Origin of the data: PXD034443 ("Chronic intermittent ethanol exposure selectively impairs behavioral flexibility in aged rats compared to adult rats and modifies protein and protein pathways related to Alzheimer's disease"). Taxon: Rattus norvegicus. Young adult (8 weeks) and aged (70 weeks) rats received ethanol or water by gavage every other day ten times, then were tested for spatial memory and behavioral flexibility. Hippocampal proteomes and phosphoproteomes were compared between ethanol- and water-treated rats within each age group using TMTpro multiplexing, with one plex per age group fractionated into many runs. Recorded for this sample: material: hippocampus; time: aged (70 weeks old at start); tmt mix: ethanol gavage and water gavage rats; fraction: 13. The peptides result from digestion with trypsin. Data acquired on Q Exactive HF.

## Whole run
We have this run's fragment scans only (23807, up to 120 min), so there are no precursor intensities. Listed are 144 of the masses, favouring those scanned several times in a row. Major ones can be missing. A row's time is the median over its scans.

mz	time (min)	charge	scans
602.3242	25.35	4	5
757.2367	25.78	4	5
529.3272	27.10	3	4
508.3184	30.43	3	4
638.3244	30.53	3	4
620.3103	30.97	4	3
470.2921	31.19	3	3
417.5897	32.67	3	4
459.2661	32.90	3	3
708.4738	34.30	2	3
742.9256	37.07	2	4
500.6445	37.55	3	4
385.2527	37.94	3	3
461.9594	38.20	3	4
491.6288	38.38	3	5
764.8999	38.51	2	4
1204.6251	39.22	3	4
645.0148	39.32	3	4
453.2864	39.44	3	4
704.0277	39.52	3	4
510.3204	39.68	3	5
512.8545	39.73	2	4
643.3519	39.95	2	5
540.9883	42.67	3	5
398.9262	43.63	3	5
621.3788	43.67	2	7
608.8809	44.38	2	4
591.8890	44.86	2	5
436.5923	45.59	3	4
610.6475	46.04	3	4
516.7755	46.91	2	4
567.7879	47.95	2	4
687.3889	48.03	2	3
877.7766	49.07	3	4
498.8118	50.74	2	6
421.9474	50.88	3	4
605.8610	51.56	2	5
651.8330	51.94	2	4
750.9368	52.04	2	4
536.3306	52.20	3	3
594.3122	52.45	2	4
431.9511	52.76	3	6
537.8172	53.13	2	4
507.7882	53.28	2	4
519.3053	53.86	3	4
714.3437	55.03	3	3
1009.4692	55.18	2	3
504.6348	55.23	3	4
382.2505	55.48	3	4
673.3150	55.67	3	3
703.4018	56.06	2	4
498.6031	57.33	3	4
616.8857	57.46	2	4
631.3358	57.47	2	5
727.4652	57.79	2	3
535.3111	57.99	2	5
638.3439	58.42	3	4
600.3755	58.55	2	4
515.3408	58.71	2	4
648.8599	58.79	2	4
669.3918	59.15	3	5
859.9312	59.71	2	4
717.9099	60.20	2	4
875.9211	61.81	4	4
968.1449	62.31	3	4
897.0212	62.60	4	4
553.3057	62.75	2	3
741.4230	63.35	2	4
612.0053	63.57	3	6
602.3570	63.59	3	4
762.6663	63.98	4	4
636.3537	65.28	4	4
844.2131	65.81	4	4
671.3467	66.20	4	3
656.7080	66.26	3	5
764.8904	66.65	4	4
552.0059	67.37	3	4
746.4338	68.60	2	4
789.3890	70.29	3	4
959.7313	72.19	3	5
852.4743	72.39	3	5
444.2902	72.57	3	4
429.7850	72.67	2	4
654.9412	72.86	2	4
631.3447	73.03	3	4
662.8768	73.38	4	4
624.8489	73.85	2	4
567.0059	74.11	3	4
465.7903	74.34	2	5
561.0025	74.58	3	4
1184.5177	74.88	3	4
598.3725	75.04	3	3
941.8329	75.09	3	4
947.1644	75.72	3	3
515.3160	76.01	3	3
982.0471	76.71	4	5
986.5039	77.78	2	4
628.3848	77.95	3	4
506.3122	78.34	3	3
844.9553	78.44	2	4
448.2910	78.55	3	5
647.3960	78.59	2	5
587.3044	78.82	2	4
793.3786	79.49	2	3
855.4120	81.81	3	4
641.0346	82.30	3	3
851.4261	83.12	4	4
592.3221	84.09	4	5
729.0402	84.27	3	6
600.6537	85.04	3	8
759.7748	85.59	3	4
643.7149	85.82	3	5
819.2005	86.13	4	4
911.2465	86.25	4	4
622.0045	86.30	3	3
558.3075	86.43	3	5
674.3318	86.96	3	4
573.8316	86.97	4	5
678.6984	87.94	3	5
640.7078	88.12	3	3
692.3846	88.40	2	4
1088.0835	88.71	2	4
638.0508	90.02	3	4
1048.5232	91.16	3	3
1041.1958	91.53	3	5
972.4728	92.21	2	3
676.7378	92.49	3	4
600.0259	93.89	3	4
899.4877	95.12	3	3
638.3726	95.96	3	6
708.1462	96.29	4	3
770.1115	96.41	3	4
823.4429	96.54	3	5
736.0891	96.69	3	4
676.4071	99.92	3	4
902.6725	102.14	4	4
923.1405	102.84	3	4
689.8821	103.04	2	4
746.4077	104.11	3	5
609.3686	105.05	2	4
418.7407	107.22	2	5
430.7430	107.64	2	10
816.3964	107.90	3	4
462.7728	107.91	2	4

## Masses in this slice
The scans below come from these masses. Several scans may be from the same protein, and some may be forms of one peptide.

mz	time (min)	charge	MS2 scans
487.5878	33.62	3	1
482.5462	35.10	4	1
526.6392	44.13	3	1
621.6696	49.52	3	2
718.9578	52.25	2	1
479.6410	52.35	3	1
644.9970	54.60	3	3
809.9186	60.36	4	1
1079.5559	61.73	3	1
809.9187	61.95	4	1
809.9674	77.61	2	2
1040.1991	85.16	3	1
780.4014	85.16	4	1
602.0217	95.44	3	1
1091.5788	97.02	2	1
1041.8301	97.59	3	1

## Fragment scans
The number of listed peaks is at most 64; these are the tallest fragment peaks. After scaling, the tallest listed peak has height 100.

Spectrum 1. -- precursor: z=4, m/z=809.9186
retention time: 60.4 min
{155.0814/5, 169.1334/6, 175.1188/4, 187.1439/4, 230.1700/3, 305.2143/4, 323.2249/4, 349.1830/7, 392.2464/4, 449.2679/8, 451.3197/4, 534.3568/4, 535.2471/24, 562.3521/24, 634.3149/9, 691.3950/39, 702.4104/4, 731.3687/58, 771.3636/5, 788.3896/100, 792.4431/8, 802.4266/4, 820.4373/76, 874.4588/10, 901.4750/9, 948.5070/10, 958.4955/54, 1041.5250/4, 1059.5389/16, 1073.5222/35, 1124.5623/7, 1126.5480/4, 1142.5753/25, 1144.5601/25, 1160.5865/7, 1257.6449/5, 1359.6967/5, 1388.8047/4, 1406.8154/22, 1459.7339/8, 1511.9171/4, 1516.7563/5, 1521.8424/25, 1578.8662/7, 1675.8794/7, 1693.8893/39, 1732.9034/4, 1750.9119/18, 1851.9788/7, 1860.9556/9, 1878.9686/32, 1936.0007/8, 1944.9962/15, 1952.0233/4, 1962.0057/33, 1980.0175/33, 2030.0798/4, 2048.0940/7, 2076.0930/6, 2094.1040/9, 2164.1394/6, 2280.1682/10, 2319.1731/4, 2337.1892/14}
Annotated peaks:
y1 +R: 175.1188
y3 +SS: 349.1830
y5 +GE: 535.2471
y6 +V: 634.3149
y7 +P: 731.3687
y8 +G: 788.3896
y9 +L: 901.4750
y10 +G: 958.4955
y11 +N(+0.98): 1073.5222
y12 +A: 1144.5601
y13 +L: 1257.6449
y21^2: 1160.5865
b1 +(+304.21)-S: 392.2464
b2 +G: 449.2679
b3 +L: 562.3521
b4 +E: 691.3950
b5 +E: 820.4373
b8 +PGK(+304.21): 1406.8154
b9 +D: 1521.8424
b10 +G: 1578.8662
b11 +D: 1693.8893
b12 +G: 1750.9119
b13 +Q: 1878.9686
b14 +T: 1980.0175
b16 +LA: 2164.1394
y8-NH3: 771.3636
y12-H2O: 1126.5480
b5-H2O: 802.4266
b8-H2O: 1388.8047
b11-H2O: 1675.8794
b12-H2O: 1732.9034
b13-H2O: 1860.9556
b14-H2O: 1962.0057
b18-NH3: 2319.1731
a3: 534.3568
a5: 792.4431
a14: 1952.0233
int. PG: 155.0814
int. PGK(+304.21)D: 702.4104
int. PGK(+304.21)DGD: 874.4588
intact tag: 305.2143
Peptide call: (+304.21)-SGLEEPGK(+304.21)DGDGQTLAN(+0.98)GLGPVGESSR
Reliability: strong
From: Liprin-alpha-3 (Ppfia3, Q91Z79)

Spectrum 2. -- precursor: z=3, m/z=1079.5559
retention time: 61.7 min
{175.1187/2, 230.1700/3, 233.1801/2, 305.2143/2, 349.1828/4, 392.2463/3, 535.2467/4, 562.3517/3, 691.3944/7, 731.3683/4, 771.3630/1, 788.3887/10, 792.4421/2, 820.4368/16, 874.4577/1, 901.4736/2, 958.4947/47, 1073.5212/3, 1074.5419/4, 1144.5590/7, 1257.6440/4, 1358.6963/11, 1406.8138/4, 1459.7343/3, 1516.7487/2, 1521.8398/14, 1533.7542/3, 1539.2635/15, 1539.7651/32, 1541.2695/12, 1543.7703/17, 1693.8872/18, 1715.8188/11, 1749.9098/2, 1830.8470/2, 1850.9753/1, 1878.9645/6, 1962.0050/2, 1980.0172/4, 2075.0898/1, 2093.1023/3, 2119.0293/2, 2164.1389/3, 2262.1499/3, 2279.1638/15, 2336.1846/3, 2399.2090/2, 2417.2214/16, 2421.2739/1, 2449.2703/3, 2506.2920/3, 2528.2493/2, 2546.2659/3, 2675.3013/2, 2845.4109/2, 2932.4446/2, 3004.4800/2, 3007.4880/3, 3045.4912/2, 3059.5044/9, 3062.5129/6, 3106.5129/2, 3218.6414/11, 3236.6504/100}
The same neutral mass as scan 1, at another charge. Recurring here: that scan's y5, y7, y8, y9, y10, y11, y12 and y13.
Annotated peaks:
y1 +R: 175.1187
y3 +SS: 349.1828
y5 +GE: 535.2467
y7 +PV: 731.3683
y8 +G: 788.3887
y9 +L: 901.4736
y10 +G: 958.4947
y11 +N(+0.98): 1073.5212
y12 +A: 1144.5590
y13 +L: 1257.6440
y14 +T: 1358.6963
y16 +GQ: 1543.7703
y18 +GD: 1715.8188
y19 +D: 1830.8470
y22 +PGK(+304.21): 2417.2214
y23 +E: 2546.2659
y24 +E: 2675.3013
y26 +GL: 2845.4109
b1 +(+304.21)-S: 392.2463
b3 +GL: 562.3517
b4 +E: 691.3944
b5 +E: 820.4368
b8 +PGK(+304.21): 1406.8138
b9 +D: 1521.8398
b11 +GD: 1693.8872
b13 +GQ: 1878.9645
b14 +T: 1980.0172
b15 +L: 2093.1023
b16 +A: 2164.1389
b17 +N(+0.98): 2279.1638
b18 +G: 2336.1846
b19 +L: 2449.2703
b20 +G: 2506.2920
y8-NH3: 771.3630
y22-H2O: 2399.2090
y23-H2O: 2528.2493
b14-H2O: 1962.0050
b15-H2O: 2075.0898
b17-NH3: 2262.1499
b26-NH3: 3045.4912
a5: 792.4421
a13: 1850.9753
a19: 2421.2739
precursor: 3236.6504
int. PGK(+304.21)DGD: 874.4577
intact tag: 305.2143
Peptide call: (+304.21)-SGLEEPGK(+304.21)DGDGQTLAN(+0.98)GLGPVGESSR
Reliability: very strong
From: Liprin-alpha-3 (Ppfia3, Q91Z79)

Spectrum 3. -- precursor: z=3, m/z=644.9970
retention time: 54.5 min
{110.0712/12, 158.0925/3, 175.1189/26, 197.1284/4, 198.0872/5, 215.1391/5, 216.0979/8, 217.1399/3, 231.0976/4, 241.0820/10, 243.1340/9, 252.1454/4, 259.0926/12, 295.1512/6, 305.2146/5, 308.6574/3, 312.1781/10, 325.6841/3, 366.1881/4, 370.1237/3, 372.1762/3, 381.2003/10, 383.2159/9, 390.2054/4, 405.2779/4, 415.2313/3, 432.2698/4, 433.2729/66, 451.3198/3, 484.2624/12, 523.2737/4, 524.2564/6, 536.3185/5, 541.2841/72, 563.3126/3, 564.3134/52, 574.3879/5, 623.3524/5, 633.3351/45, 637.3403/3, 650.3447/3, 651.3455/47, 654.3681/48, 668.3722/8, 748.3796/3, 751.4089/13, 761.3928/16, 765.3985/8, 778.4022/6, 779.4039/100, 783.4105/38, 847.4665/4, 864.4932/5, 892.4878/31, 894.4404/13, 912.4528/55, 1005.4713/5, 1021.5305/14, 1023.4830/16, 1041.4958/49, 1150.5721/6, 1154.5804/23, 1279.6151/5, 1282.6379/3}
Annotated peaks:
y1 +R: 175.1189
y2 +H: 312.1781
y3 +A: 383.2159
y4 +T: 484.2624
y5 +G: 541.2841
y6 +L: 654.3681
y7 +E: 783.4105
y8 +E: 912.4528
y9 +E: 1041.4958
y10 +L: 1154.5804
y11 +Q: 1282.6379
b1 +(+304.21)-Q: 433.2729
b2 +M: 564.3134
b3 +S: 651.3455
b4 +Q: 779.4039
b5 +L: 892.4878
b6 +E: 1021.5305
b7 +E: 1150.5721
b8 +E: 1279.6151
y1-NH3: 158.0925
y2-NH3: 295.1512
y3-NH3: 366.1881
y5-H2O: 523.2737
y5-NH3: 524.2564
y6-NH3: 637.3403
y7-H2O: 765.3985
y8-H2O: 894.4404
y9-H2O: 1023.4830
b3-H2O: 633.3351
b4-H2O: 761.3928
a1: 405.2779
a2: 536.3185
a3: 623.3524
a4: 751.4089
a5: 864.4932
int. SQ-H2O: 198.0872
int. LE-CO: 215.1391
int. SQ: 216.0979
int. EE-CO: 231.0976
int. EE-H2O: 241.0820
int. LE: 243.1340
int. EE: 259.0926
int. LEE: 372.1762
Imm-H: 110.0712
intact tag: 305.2146
Peptide call: (+304.21)-QMSQLEEELGTAHR
Reliability: very strong
From: Liprin-alpha-3 (Ppfia3, Q91Z79)

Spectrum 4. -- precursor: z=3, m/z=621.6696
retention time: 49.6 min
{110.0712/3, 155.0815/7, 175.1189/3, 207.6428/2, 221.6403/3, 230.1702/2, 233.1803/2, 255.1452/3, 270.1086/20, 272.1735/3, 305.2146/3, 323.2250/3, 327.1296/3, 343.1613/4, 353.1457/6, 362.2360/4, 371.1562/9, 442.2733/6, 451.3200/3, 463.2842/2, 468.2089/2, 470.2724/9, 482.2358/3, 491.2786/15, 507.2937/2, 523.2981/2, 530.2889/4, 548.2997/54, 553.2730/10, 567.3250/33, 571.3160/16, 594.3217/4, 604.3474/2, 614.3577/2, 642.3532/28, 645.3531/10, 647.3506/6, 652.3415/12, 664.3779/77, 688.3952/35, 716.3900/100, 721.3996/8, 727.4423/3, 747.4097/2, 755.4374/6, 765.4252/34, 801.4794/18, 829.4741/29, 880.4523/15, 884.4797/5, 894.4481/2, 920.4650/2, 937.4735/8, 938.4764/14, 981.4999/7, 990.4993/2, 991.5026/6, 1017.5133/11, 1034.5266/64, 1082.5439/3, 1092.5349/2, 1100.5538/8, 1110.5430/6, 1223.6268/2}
Annotated peaks:
y1 +R: 175.1189
y2 +P: 272.1735
y4 +PT: 470.2724
y5 +P: 567.3250
y6 +P: 664.3779
y7 +T: 765.4252
y8 +D: 880.4523
y9 +G: 937.4735
y10 +P: 1034.5266
b1 +(+304.21)-G: 362.2360
b2 +E: 491.2786
b3 +G: 548.2997
b4 +P: 645.3531
b5 +A: 716.3900
b6 +I: 829.4741
y2-NH3: 255.1452
y6-NH3: 647.3506
y7-H2O: 747.4097
b3-H2O: 530.2889
a2: 463.2842
a5: 688.3952
a6: 801.4794
int. GP: 155.0815
int. PGD: 270.1086
int. PGDT: 371.1562
int. PGDTP: 468.2089
intact tag: 305.2146
Peptide call: (+304.21)-GEGPAIPGDTPPPTPR
Reliability: very strong
From: Liprin-alpha-3 (Ppfia3, Q91Z79)

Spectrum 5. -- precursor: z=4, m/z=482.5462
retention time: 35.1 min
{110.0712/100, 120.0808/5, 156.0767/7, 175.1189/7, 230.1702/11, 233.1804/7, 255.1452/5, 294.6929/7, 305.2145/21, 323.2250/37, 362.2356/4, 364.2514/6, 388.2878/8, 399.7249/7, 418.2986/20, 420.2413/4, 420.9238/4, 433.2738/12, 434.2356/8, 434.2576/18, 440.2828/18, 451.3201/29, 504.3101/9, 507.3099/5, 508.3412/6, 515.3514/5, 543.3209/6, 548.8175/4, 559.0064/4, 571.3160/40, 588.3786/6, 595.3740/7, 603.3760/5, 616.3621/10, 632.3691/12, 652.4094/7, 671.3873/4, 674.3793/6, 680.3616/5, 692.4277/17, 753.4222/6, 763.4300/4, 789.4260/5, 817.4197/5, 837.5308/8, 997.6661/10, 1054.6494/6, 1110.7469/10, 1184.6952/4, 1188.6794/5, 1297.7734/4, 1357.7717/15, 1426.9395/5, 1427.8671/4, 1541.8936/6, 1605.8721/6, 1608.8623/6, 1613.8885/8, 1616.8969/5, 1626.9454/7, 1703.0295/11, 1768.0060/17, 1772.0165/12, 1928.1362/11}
Annotated peaks:
y1 +K(+304.21): 451.3201
y3 +NK(+304.21): 997.6661
y4 +L: 1110.7469
b3 +(+304.21)-M(+15.99)LD: 680.3616
b4 +H: 817.4197
b3-CH4SO: 616.3621
b4-CH4SO: 753.4222
a4: 789.4260
Imm-H: 110.0712
intact tag: 305.2145
Peptide call: (+304.21)-M(+15.99)LDHLNK(+304.21)K(+304.21)
Reliability: strong
From: Liprin-alpha-3 (Ppfia3, Q91Z79)

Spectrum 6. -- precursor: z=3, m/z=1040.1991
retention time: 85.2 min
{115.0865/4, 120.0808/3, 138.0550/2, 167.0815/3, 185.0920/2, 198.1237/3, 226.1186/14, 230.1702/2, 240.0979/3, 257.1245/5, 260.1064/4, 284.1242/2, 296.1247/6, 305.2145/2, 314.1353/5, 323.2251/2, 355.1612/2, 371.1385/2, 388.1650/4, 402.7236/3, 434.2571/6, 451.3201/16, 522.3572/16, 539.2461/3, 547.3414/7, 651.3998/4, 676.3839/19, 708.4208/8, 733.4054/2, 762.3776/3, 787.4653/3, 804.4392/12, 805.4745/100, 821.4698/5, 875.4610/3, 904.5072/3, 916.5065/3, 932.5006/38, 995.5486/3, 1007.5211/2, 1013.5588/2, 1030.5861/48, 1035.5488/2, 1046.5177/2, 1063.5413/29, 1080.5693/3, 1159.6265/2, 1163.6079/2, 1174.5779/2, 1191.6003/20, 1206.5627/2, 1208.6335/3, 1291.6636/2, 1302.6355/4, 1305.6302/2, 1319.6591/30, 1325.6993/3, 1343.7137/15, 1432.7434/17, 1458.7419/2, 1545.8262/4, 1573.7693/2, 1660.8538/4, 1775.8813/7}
Annotated peaks:
y1 +K(+304.21): 451.3201
y2 +A: 522.3572
y3 +E: 651.3998
y4 +G: 708.4208
y5 +P: 805.4745
y7 +PQ: 1030.5861
y8 +E: 1159.6265
y10 +PS: 1343.7137
y11 +D: 1458.7419
y12 +D: 1573.7693
b1 +(+304.21)-E: 434.2571
b2 +L: 547.3414
b3 +E: 676.3839
b4 +Q: 804.4392
b5 +Q: 932.5006
b6 +M: 1063.5413
b7 +Q: 1191.6003
b8 +Q: 1319.6591
b9 +I: 1432.7434
b10 +L: 1545.8262
b11 +D: 1660.8538
b12 +D: 1775.8813
y5-H2O: 787.4653
y6-NH3: 916.5065
y7-NH3: 1013.5588
y10-H2O: 1325.6993
b6-NH3: 1046.5177
b7-NH3: 1174.5779
b8-NH3: 1302.6355
a5: 904.5072
a6: 1035.5488
a7: 1163.6079
a8: 1291.6636
int. PS-H2O: 167.0815
int. PS: 185.0920
int. PQ-CO: 198.1237
int. PQ: 226.1186
int. QQ: 257.1245
int. QM: 260.1064
int. PGE: 284.1242
int. PSE-H2O: 296.1247
int. PSE: 314.1353
int. EPQ: 355.1612
int. QQM: 388.1650
int. PSEPQ: 539.2461
intact tag: 305.2145
Peptide call: (+304.21)-ELEQQMQQILDDPSEPQPGEAK(+304.21)
Reliability: very strong
From: Carnitine O-palmitoyltransferase 1, liver isoform (Cpt1a, P32198)

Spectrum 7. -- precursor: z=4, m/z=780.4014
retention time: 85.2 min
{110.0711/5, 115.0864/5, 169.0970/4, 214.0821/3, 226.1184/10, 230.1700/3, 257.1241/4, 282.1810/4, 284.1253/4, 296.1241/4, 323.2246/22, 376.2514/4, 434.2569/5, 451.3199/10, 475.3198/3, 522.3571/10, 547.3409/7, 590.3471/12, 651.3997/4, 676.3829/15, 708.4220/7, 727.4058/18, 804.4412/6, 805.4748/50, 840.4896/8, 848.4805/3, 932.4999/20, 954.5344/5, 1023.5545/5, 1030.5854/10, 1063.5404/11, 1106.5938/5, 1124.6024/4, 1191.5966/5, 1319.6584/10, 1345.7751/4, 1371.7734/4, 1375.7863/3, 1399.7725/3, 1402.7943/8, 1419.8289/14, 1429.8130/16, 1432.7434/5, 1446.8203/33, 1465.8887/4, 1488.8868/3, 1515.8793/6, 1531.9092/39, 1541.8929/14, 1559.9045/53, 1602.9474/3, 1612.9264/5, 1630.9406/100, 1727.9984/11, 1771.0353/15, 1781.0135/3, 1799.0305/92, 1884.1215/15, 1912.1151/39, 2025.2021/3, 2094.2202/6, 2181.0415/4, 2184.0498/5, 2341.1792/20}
The same neutral mass as scan 6, at another charge and at about the same time. Shared peaks include scan 6's b8, b9, y1, y2, y3, y4, y5 and y7.
Annotated peaks:
y1 +K(+304.21): 451.3199
y2 +A: 522.3571
y3 +E: 651.3997
y4 +G: 708.4220
y5 +P: 805.4748
y7 +PQ: 1030.5854
b1 +(+304.21)-E: 434.2569
b2 +L: 547.3409
b3 +E: 676.3829
b4 +Q: 804.4412
b5 +Q: 932.4999
b6 +M: 1063.5404
b7 +Q: 1191.5966
b8 +Q: 1319.6584
b9 +I: 1432.7434
int. PGE: 284.1253
Peptide call: (+304.21)-ELEQQMQQILDDPSEPQPGEAK(+304.21)
Reliability: very strong
From: Carnitine O-palmitoyltransferase 1, liver isoform (Cpt1a, P32198)

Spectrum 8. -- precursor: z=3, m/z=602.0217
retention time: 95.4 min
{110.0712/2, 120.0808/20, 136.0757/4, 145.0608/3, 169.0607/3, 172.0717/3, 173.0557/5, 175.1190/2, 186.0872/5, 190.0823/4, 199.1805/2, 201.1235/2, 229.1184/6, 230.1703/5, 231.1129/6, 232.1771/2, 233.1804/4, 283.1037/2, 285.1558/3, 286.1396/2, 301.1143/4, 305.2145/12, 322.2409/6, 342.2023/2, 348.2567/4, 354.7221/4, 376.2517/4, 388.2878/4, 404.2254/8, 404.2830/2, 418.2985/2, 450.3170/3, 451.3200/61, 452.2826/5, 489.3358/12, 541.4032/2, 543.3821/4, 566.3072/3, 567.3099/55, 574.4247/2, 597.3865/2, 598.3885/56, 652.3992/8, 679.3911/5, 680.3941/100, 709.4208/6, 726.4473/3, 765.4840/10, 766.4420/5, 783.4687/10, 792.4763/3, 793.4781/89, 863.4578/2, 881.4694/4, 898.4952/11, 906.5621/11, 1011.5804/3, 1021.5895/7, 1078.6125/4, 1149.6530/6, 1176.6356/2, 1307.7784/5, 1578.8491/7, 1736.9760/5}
Annotated peaks:
y1 +K(+304.21): 451.3200
y2 +F: 598.3885
y3 +Q: 726.4473
y4 +G: 783.4687
y5 +D: 898.4952
y6 +L: 1011.5804
b1 +(+304.21)-F: 452.2826
b2 +D: 567.3099
b3 +L: 680.3941
b4 +L: 793.4781
b5 +L: 906.5621
b6 +D: 1021.5895
b7 +G: 1078.6125
y3-NH3: 709.4208
y4-NH3: 766.4420
y5-NH3: 881.4694
a3: 652.3992
a4: 765.4840
int. DG-CO: 145.0608
int. DG: 173.0557
int. GQ: 186.0872
int. DL-CO: 201.1235
int. DL: 229.1184
int. LDG: 286.1396
int. DGQ: 301.1143
int. DLL: 342.2023
Imm-F: 120.0808
intact tag: 305.2145
Peptide call: (+304.21)-FDLLLDGQFK(+304.21)
Reliability: very strong
From: Lipoyl amidotransferase LIPT1, mitochondrial (Lipt1, A0A8I5ZRJ8)

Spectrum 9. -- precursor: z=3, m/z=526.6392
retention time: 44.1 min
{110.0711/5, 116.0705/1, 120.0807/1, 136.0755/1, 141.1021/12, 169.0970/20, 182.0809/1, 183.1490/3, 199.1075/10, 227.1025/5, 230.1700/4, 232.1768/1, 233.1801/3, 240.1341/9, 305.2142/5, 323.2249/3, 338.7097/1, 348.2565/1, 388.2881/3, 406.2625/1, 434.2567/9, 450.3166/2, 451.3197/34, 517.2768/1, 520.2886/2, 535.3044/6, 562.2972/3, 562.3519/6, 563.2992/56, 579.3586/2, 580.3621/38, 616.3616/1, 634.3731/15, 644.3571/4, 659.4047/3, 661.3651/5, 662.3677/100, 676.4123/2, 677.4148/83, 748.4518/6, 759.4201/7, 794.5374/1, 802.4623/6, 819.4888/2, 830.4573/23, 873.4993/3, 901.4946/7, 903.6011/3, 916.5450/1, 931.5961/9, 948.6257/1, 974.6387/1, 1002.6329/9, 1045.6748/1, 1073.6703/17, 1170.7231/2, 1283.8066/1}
Annotated peaks:
y1 +K(+304.21): 451.3197
y2 +E: 580.3621
y3 +P: 677.4148
y4 +A: 748.4518
y5 +A: 819.4888
y6 +P: 916.5450
b1 +(+304.21)-E: 434.2567
b2 +E: 563.2992
b3 +V: 662.3677
b4 +P: 759.4201
b5 +A: 830.4573
b6 +A: 901.4946
y2-H2O: 562.3519
y3-H2O: 659.4047
y5-NH3: 802.4623
b3-H2O: 644.3571
a1: 406.2625
a2: 535.3044
a3: 634.3731
a6: 873.4993
int. PA-CO: 141.1021
int. PA: 169.0970
int. PE-CO: 199.1075
int. PE: 227.1025
int. PAA: 240.1341
intact tag: 305.2142
Peptide call: (+304.21)-EEVPAAPEK(+304.21)
Reliability: very strong
From: Neurofilament heavy polypeptide (Nefh, P16884)

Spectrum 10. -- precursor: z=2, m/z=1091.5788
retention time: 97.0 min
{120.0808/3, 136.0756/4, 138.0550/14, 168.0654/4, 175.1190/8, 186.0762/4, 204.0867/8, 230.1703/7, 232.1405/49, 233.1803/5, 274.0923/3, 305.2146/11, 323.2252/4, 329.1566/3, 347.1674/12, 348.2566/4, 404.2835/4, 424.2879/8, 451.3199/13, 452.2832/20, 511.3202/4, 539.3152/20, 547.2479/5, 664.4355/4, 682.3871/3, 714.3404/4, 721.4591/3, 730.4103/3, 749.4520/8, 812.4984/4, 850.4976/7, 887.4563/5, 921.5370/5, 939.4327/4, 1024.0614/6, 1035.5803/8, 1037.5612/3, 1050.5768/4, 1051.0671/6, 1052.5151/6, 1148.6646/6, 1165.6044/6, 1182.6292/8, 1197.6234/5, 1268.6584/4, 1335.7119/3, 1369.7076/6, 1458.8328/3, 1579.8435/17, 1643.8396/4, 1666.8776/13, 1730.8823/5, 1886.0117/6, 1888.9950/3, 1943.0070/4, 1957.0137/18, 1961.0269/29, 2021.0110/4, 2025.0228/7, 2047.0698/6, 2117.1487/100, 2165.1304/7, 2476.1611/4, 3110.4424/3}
Annotated peaks:
y1 +R: 175.1190
y2 +G: 232.1405
y3 +N(+0.98): 347.1674
y5 +AE: 547.2479
y8 +NLL: 887.4563
y15: 1643.8396
y16 +S: 1730.8823
b1 +(+304.21)-F: 452.2832
b2 +S: 539.3152
b4 +PL: 749.4520
b5 +T: 850.4976
b6 +A: 921.5370
b7 +N: 1035.5803
b8 +L: 1148.6646
y3-H2O: 329.1566
y11-CH4SO: 1197.6234
y12-CH4SO: 1268.6584
y13-CH4SO: 1369.7076
y15-CH4SO: 1579.8435
y16-CH4SO: 1666.8776
b11-CH4SO: 1458.8328
a1: 424.2879
a2: 511.3202
a4: 721.4591
Imm-F: 120.0808
intact tag: 305.2146
Peptide call: (+304.21)-FSPLTANLM(+15.99)NLLAEN(+0.98)GR
Reliability: very strong
From: ATP synthase peripheral stalk subunit OSCP, mitochondrial (Atp5po, Q06647)

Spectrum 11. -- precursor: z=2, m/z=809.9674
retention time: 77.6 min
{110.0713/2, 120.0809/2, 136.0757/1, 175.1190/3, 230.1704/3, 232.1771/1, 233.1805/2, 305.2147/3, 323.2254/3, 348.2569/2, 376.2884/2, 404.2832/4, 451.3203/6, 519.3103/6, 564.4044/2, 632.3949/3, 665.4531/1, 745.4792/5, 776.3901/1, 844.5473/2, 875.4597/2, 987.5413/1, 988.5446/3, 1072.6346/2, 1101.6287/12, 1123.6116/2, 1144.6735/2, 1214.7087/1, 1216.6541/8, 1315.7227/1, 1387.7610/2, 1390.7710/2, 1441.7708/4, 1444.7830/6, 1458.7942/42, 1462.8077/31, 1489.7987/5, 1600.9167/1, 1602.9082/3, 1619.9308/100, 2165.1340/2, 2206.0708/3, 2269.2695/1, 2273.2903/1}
Annotated peaks:
y1 +R: 175.1190
y9: 987.5413
b1 +(+304.21)-V: 404.2832
b2 +D: 519.3103
b3 +I: 632.3949
b4 +L: 745.4792
b5 +V: 844.5473
b7 +NN: 1072.6346
b9 +AA: 1214.7087
a1: 376.2884
intact tag: 305.2147
Peptide call: (+304.21)-VDILVNNAAVMR
Reliability: strong
From: Retinol dehydrogenase 13 (Rdh13, A0ABK0LU16)

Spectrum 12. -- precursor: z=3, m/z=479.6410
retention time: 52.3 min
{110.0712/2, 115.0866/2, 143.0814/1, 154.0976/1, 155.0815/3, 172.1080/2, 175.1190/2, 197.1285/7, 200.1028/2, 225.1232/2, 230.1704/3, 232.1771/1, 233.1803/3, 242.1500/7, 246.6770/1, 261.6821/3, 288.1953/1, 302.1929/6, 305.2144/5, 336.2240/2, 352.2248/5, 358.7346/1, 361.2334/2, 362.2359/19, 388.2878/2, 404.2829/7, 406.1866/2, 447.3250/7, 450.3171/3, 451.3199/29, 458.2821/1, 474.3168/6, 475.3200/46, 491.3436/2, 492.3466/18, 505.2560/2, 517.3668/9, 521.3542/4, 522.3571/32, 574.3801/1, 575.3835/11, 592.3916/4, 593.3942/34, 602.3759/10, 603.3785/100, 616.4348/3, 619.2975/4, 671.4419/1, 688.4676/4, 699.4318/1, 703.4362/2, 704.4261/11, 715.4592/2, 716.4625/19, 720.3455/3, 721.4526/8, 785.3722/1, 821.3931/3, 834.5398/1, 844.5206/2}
Annotated peaks:
y1 +K(+304.21): 451.3199
y2 +A: 522.3571
y2^2: 261.6821
y3 +A: 593.3942
y4 +Q: 721.4526
y4^2: 361.2334
y5 +I: 834.5398
b1 +(+304.21)-G: 362.2359
b2 +L: 475.3200
b3 +Q: 603.3785
b4 +I: 716.4625
b5 +Q: 844.5206
y4-NH3: 704.4261
b4-NH3: 699.4318
a2: 447.3250
a3: 575.3835
a4: 688.4676
int. AA-CO: 115.0866
int. AA: 143.0814
int. QA-CO: 172.1080
int. QA: 200.1028
int. LQ: 242.1500
intact tag: 305.2144
Peptide call: (+304.21)-GLQIQAAK(+304.21)
Reliability: very strong
From: Actin related protein 10 (Actr10, A0A8I6A8R4)

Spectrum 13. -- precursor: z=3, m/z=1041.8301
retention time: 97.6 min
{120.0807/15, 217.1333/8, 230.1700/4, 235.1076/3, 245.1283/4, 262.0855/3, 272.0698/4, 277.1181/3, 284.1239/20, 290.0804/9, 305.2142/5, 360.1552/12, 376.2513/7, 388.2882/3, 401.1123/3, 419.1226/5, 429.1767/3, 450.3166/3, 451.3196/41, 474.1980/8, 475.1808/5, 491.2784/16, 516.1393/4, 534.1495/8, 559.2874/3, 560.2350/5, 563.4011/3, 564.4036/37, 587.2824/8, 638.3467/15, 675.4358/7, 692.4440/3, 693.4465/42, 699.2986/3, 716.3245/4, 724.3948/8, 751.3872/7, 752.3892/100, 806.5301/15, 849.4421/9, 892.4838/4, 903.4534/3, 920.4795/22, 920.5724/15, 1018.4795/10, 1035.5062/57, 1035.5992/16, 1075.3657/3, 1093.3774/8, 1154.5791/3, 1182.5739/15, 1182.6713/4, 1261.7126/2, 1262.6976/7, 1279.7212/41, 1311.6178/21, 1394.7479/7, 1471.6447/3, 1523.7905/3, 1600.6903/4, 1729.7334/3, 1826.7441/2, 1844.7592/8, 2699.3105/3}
Annotated peaks:
y1 +K(+304.21): 451.3196
y2 +L: 564.4036
y3 +E: 693.4465
y4 +L: 806.5301
y5 +N: 920.5724
y6 +D: 1035.5992
y7 +F: 1182.6713
y8 +P: 1279.7212
y9 +D: 1394.7479
y10 +E: 1523.7905
b1 +(+304.21)-A: 376.2513
b2 +D: 491.2784
b3 +F: 638.3467
b4 +N: 752.3892
b5 +P: 849.4421
b6 +A: 920.4795
b7 +D: 1035.5062
b8 +F: 1182.5739
b9 +E: 1311.6178
b10 +C(+57.02): 1471.6447
b11 +E: 1600.6903
b12 +E: 1729.7334
b13 +D: 1844.7592
y3-H2O: 675.4358
y8-H2O: 1261.7126
y8-NH3: 1262.6976
b6-NH3: 903.4534
b7-NH3: 1018.4795
b13-H2O: 1826.7441
a4: 724.3948
a6: 892.4838
a8: 1154.5791
int. PF-CO: 217.1333
int. PF: 245.1283
int. EC(+57.02)-CO: 262.0855
int. EC(+57.02)-H2O: 272.0698
int. FE: 277.1181
int. PAD: 284.1239
int. EC(+57.02): 290.0804
int. DPF: 360.1552
int. EC(+57.02)E-H2O: 401.1123
int. EC(+57.02)E: 419.1226
int. DFNP: 474.1980
int. DPFD: 475.1808
int. C(+57.02)EED: 534.1495
int. PADFE: 560.2350
int. PFDNL: 587.2824
int. PFDNLE: 716.3245
Imm-F: 120.0807
intact tag: 305.2142
Peptide call: (+304.21)-ADFNPADFEC(+57.02)EEDPFDNLELK(+304.21)
Reliability: very strong
From: Ubiquitin-associated protein 1 (Ubap1, Q5XIS7)

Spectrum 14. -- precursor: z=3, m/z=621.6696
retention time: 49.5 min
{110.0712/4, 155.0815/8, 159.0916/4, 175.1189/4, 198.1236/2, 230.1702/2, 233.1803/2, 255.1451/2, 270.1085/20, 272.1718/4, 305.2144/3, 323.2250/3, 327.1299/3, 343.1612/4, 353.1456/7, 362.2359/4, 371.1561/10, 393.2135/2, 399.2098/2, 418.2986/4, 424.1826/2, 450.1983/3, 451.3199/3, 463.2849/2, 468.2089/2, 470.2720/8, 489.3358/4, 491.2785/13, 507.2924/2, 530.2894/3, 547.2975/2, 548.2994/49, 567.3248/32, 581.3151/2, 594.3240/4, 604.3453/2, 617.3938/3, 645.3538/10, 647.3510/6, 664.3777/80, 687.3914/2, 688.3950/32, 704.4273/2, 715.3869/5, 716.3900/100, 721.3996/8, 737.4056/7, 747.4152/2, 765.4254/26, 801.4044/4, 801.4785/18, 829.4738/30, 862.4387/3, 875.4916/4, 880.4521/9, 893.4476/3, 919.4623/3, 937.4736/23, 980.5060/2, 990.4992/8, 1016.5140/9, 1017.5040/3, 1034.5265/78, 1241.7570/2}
Same precursor as scan 4 and at about the same time. Shared peaks include that scan's y2, y4, y5, y6, y7, y8, y9 and y10.
Annotated peaks:
y1 +R: 175.1189
y2 +P: 272.1718
y4 +PT: 470.2720
y5 +P: 567.3248
y6 +P: 664.3777
y7 +T: 765.4254
y8 +D: 880.4521
y9 +G: 937.4736
y10 +P: 1034.5265
b1 +(+304.21)-G: 362.2359
b2 +E: 491.2785
b3 +G: 548.2994
b4 +P: 645.3538
b5 +A: 716.3900
b6 +I: 829.4738
y2-NH3: 255.1451
y6-NH3: 647.3510
y7-H2O: 747.4152
y8-H2O: 862.4387
y9-H2O: 919.4623
y10-H2O: 1016.5140
y10-NH3: 1017.5040
b3-H2O: 530.2894
a2: 463.2849
a5: 688.3950
a6: 801.4785
int. GP: 155.0815
int. PGD: 270.1085
int. PGDT: 371.1561
int. TPPP: 393.2135
int. PGDTP: 468.2089
intact tag: 305.2144
Peptide call: (+304.21)-GEGPAIPGDTPPPTPR
Reliability: very strong
From: Liprin-alpha-3 (Ppfia3, Q91Z79)

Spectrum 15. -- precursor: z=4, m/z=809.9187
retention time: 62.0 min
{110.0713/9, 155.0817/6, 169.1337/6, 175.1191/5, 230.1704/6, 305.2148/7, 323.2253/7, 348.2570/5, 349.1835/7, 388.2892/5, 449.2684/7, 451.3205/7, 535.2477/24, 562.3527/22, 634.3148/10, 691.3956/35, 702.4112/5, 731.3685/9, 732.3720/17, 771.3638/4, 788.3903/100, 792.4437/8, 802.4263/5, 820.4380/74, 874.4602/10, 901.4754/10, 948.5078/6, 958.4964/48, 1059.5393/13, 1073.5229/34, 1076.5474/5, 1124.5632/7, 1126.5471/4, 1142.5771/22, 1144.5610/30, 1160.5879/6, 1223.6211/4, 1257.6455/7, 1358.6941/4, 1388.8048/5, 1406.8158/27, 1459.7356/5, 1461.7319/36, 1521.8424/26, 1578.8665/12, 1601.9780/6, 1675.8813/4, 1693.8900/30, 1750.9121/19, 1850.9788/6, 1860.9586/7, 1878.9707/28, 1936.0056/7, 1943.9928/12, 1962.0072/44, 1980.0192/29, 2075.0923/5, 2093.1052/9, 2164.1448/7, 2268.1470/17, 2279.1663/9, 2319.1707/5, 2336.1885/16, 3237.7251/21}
The same neutral mass as scan 2, at another charge and at about the same time. Recurring here: that scan's y7, y8, y9, y10, y11, y12, y13 and y14.
Annotated peaks:
y1 +R: 175.1191
y3 +SS: 349.1835
y5 +GE: 535.2477
y6 +V: 634.3148
y7 +P: 731.3685
y8 +G: 788.3903
y9 +L: 901.4754
y10 +G: 958.4964
y11 +N(+0.98): 1073.5229
y12 +A: 1144.5610
y13 +L: 1257.6455
y14 +T: 1358.6941
y21^2: 1160.5879
b2 +(+304.21)-SG: 449.2684
b3 +L: 562.3527
b4 +E: 691.3956
b5 +E: 820.4380
b8 +PGK(+304.21): 1406.8158
b9 +D: 1521.8424
b10 +G: 1578.8665
b11 +D: 1693.8900
b12 +G: 1750.9121
b13 +Q: 1878.9707
b14 +T: 1980.0192
b15 +L: 2093.1052
b16 +A: 2164.1448
b17 +N(+0.98): 2279.1663
b18 +G: 2336.1885
y8-NH3: 771.3638
y12-H2O: 1126.5471
b5-H2O: 802.4263
b8-H2O: 1388.8048
b11-H2O: 1675.8813
b13-H2O: 1860.9586
b14-H2O: 1962.0072
b15-H2O: 2075.0923
b18-NH3: 2319.1707
a5: 792.4437
a13: 1850.9788
int. PG: 155.0817
int. PGK(+304.21)D: 702.4112
int. PGK(+304.21)DGD: 874.4602
intact tag: 305.2148
Peptide call: (+304.21)-SGLEEPGK(+304.21)DGDGQTLAN(+0.98)GLGPVGESSR
Reliability: very strong
From: Liprin-alpha-3 (Ppfia3, Q91Z79)

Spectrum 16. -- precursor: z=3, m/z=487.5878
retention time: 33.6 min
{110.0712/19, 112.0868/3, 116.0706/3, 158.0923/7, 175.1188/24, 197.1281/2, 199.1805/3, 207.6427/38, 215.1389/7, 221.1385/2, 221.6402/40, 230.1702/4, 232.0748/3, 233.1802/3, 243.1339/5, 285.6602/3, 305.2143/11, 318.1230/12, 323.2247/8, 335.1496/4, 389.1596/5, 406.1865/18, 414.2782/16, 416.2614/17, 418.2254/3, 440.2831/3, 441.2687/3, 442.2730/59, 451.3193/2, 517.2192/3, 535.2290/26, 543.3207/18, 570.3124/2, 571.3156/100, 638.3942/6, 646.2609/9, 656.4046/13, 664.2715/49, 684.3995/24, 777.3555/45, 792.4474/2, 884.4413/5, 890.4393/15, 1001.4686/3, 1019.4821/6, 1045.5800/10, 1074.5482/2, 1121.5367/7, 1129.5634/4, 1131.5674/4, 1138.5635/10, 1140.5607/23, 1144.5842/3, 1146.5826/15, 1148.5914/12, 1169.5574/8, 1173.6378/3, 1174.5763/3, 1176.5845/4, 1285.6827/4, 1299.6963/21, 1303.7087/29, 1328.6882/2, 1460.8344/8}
Annotated peaks:
y1 +R: 175.1188
y2 +C(+57.02): 335.1496
y3 +A: 406.1865
y4 +E: 535.2290
y5 +E: 664.2715
y6 +L: 777.3555
y7 +L: 890.4393
y8 +E: 1019.4821
b1 +(+304.21)-H: 442.2730
b1^2: 221.6402
b2 +E: 571.3156
b3 +L: 684.3995
y1-NH3: 158.0923
y2-NH3: 318.1230
y3-NH3: 389.1596
y4-H2O: 517.2192
y5-H2O: 646.2609
y8-H2O: 1001.4686
a1: 414.2782
a2: 543.3207
a3: 656.4046
int. EL-CO: 215.1389
int. AC(+57.02): 232.0748
int. EL: 243.1339
Imm-H: 110.0712
Imm-R-NH3: 112.0868
intact tag: 305.2143
Peptide call: (+304.21)-HELLEEAC(+57.02)R
Reliability: very strong
From: Liprin-alpha-3 (Ppfia3, Q91Z79)

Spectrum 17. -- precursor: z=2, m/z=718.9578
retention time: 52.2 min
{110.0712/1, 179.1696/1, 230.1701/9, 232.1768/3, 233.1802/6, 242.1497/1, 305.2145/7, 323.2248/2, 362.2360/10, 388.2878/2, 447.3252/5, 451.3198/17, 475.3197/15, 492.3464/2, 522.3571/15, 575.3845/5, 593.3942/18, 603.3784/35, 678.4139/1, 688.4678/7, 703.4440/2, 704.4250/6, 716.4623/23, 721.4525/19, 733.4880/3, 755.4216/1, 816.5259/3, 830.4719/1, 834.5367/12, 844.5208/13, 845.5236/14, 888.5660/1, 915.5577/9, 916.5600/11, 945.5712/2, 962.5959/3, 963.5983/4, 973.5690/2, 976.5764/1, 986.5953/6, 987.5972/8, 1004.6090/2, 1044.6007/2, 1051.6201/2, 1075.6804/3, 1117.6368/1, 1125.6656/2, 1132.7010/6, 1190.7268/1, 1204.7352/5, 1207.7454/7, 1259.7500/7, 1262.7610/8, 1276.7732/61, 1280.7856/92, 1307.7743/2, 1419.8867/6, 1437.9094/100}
The same neutral mass as scan 12, at another charge and at about the same time. The peaks in common include scan 12's b3, b4, b5, y1, y2, y3, y4 and y5.
Annotated peaks:
y1 +K(+304.21): 451.3198
y2 +A: 522.3571
y3 +A: 593.3942
y4 +Q: 721.4525
y5 +I: 834.5367
y6 +Q: 962.5959
y7 +L: 1075.6804
b1 +(+304.21)-G: 362.2360
b2 +L: 475.3197
b3 +Q: 603.3784
b4 +I: 716.4623
b5 +Q: 844.5208
b6 +A: 915.5577
b7 +A: 986.5953
y4-H2O: 703.4440
y4-NH3: 704.4250
y6-NH3: 945.5712
a2: 447.3252
a3: 575.3845
a4: 688.4678
a5: 816.5259
intact tag: 305.2145
b5 iso1: 845.5236
Peptide call: (+304.21)-GLQIQAAK(+304.21)
Reliability: very strong
From: Actin related protein 10 (Actr10, A0A8I6A8R4)

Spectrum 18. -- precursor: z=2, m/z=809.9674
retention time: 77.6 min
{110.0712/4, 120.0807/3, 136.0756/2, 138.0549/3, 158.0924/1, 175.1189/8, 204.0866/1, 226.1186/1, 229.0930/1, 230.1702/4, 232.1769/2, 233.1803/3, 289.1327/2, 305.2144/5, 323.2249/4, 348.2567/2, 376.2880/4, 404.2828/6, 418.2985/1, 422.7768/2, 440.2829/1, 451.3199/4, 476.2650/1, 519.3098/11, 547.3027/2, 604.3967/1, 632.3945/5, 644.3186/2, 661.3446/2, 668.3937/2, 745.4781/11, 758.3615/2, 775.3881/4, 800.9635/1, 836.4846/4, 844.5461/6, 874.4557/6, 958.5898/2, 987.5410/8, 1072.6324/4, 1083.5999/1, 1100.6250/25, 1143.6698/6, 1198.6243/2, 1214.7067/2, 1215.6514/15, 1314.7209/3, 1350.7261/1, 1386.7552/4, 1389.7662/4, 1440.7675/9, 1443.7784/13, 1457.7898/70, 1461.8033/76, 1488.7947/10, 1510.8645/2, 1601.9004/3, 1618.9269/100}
Same precursor as scan 11 and at about the same time. The peaks in common include that scan's b2, b3, b4, b5, b7, b9, y1 and y9.
Annotated peaks:
y1 +R: 175.1189
y4 +AVM: 476.2650
y5 +A: 547.3027
y6 +N: 661.3446
y7 +N: 775.3881
y8 +V: 874.4557
y9 +L: 987.5410
y10 +I: 1100.6250
y11 +D: 1215.6514
b1 +(+304.21)-V: 404.2828
b2 +D: 519.3098
b3 +I: 632.3945
b4 +L: 745.4781
b5 +V: 844.5461
b6 +N: 958.5898
b7 +N: 1072.6324
b8 +A: 1143.6698
b9 +A: 1214.7067
y1-NH3: 158.0924
y2-NH3: 289.1327
y6-NH3: 644.3186
y7-NH3: 758.3615
y10-NH3: 1083.5999
y11-NH3: 1198.6243
a1: 376.2880
a3: 604.3967
precursor-H2O^2: 800.9635
precursor: 1618.9269
intact tag: 305.2144
Peptide call: (+304.21)-VDILVNNAAVMR
Reliability: very strong
From: Retinol dehydrogenase 13 (Rdh13, A0ABK0LU16)

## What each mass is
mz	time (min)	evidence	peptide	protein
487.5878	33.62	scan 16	(+304.21)-HELLEEAC(+57.02)R	Ppfia3
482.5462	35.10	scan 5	(+304.21)-M(+15.99)LDHLNK(+304.21)K(+304.21)	Ppfia3
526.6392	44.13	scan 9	(+304.21)-EEVPAAPEK(+304.21)	Nefh
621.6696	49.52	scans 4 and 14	(+304.21)-GEGPAIPGDTPPPTPR	Ppfia3
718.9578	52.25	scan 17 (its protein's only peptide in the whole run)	(+304.21)-GLQIQAAK(+304.21)	Actr10 (rests on one peptide)
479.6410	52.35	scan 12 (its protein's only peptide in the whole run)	(+304.21)-GLQIQAAK(+304.21)	Actr10 (rests on one peptide)
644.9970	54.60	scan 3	(+304.21)-QMSQLEEELGTAHR	Ppfia3
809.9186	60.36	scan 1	(+304.21)-SGLEEPGK(+304.21)DGDGQTLAN(+0.98)GLGPVGESSR	Ppfia3
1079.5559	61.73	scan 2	(+304.21)-SGLEEPGK(+304.21)DGDGQTLAN(+0.98)GLGPVGESSR	Ppfia3
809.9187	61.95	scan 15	(+304.21)-SGLEEPGK(+304.21)DGDGQTLAN(+0.98)GLGPVGESSR	Ppfia3
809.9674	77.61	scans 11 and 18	(+304.21)-VDILVNNAAVMR	Rdh13
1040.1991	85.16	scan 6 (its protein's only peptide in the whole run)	(+304.21)-ELEQQMQQILDDPSEPQPGEAK(+304.21)	Cpt1a (rests on one peptide)
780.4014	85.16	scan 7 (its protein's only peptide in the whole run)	(+304.21)-ELEQQMQQILDDPSEPQPGEAK(+304.21)	Cpt1a (rests on one peptide)
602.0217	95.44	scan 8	(+304.21)-FDLLLDGQFK(+304.21)	Lipt1
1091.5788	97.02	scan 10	(+304.21)-FSPLTANLM(+15.99)NLLAEN(+0.98)GR	Atp5po
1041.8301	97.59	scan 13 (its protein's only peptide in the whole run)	(+304.21)-ADFNPADFEC(+57.02)EEDPFDNLELK(+304.21)	Ubap1 (rests on one peptide)

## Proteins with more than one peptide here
- Scans 1, 2, 3, 4, 5, 14, 15 and 16: 5 peptides of Liprin-alpha-3 (Ppfia3, Q91Z79). These scans cover residues 207-233, 262-275, 703-718, 820-828 and 981-988 of its 1192 residues.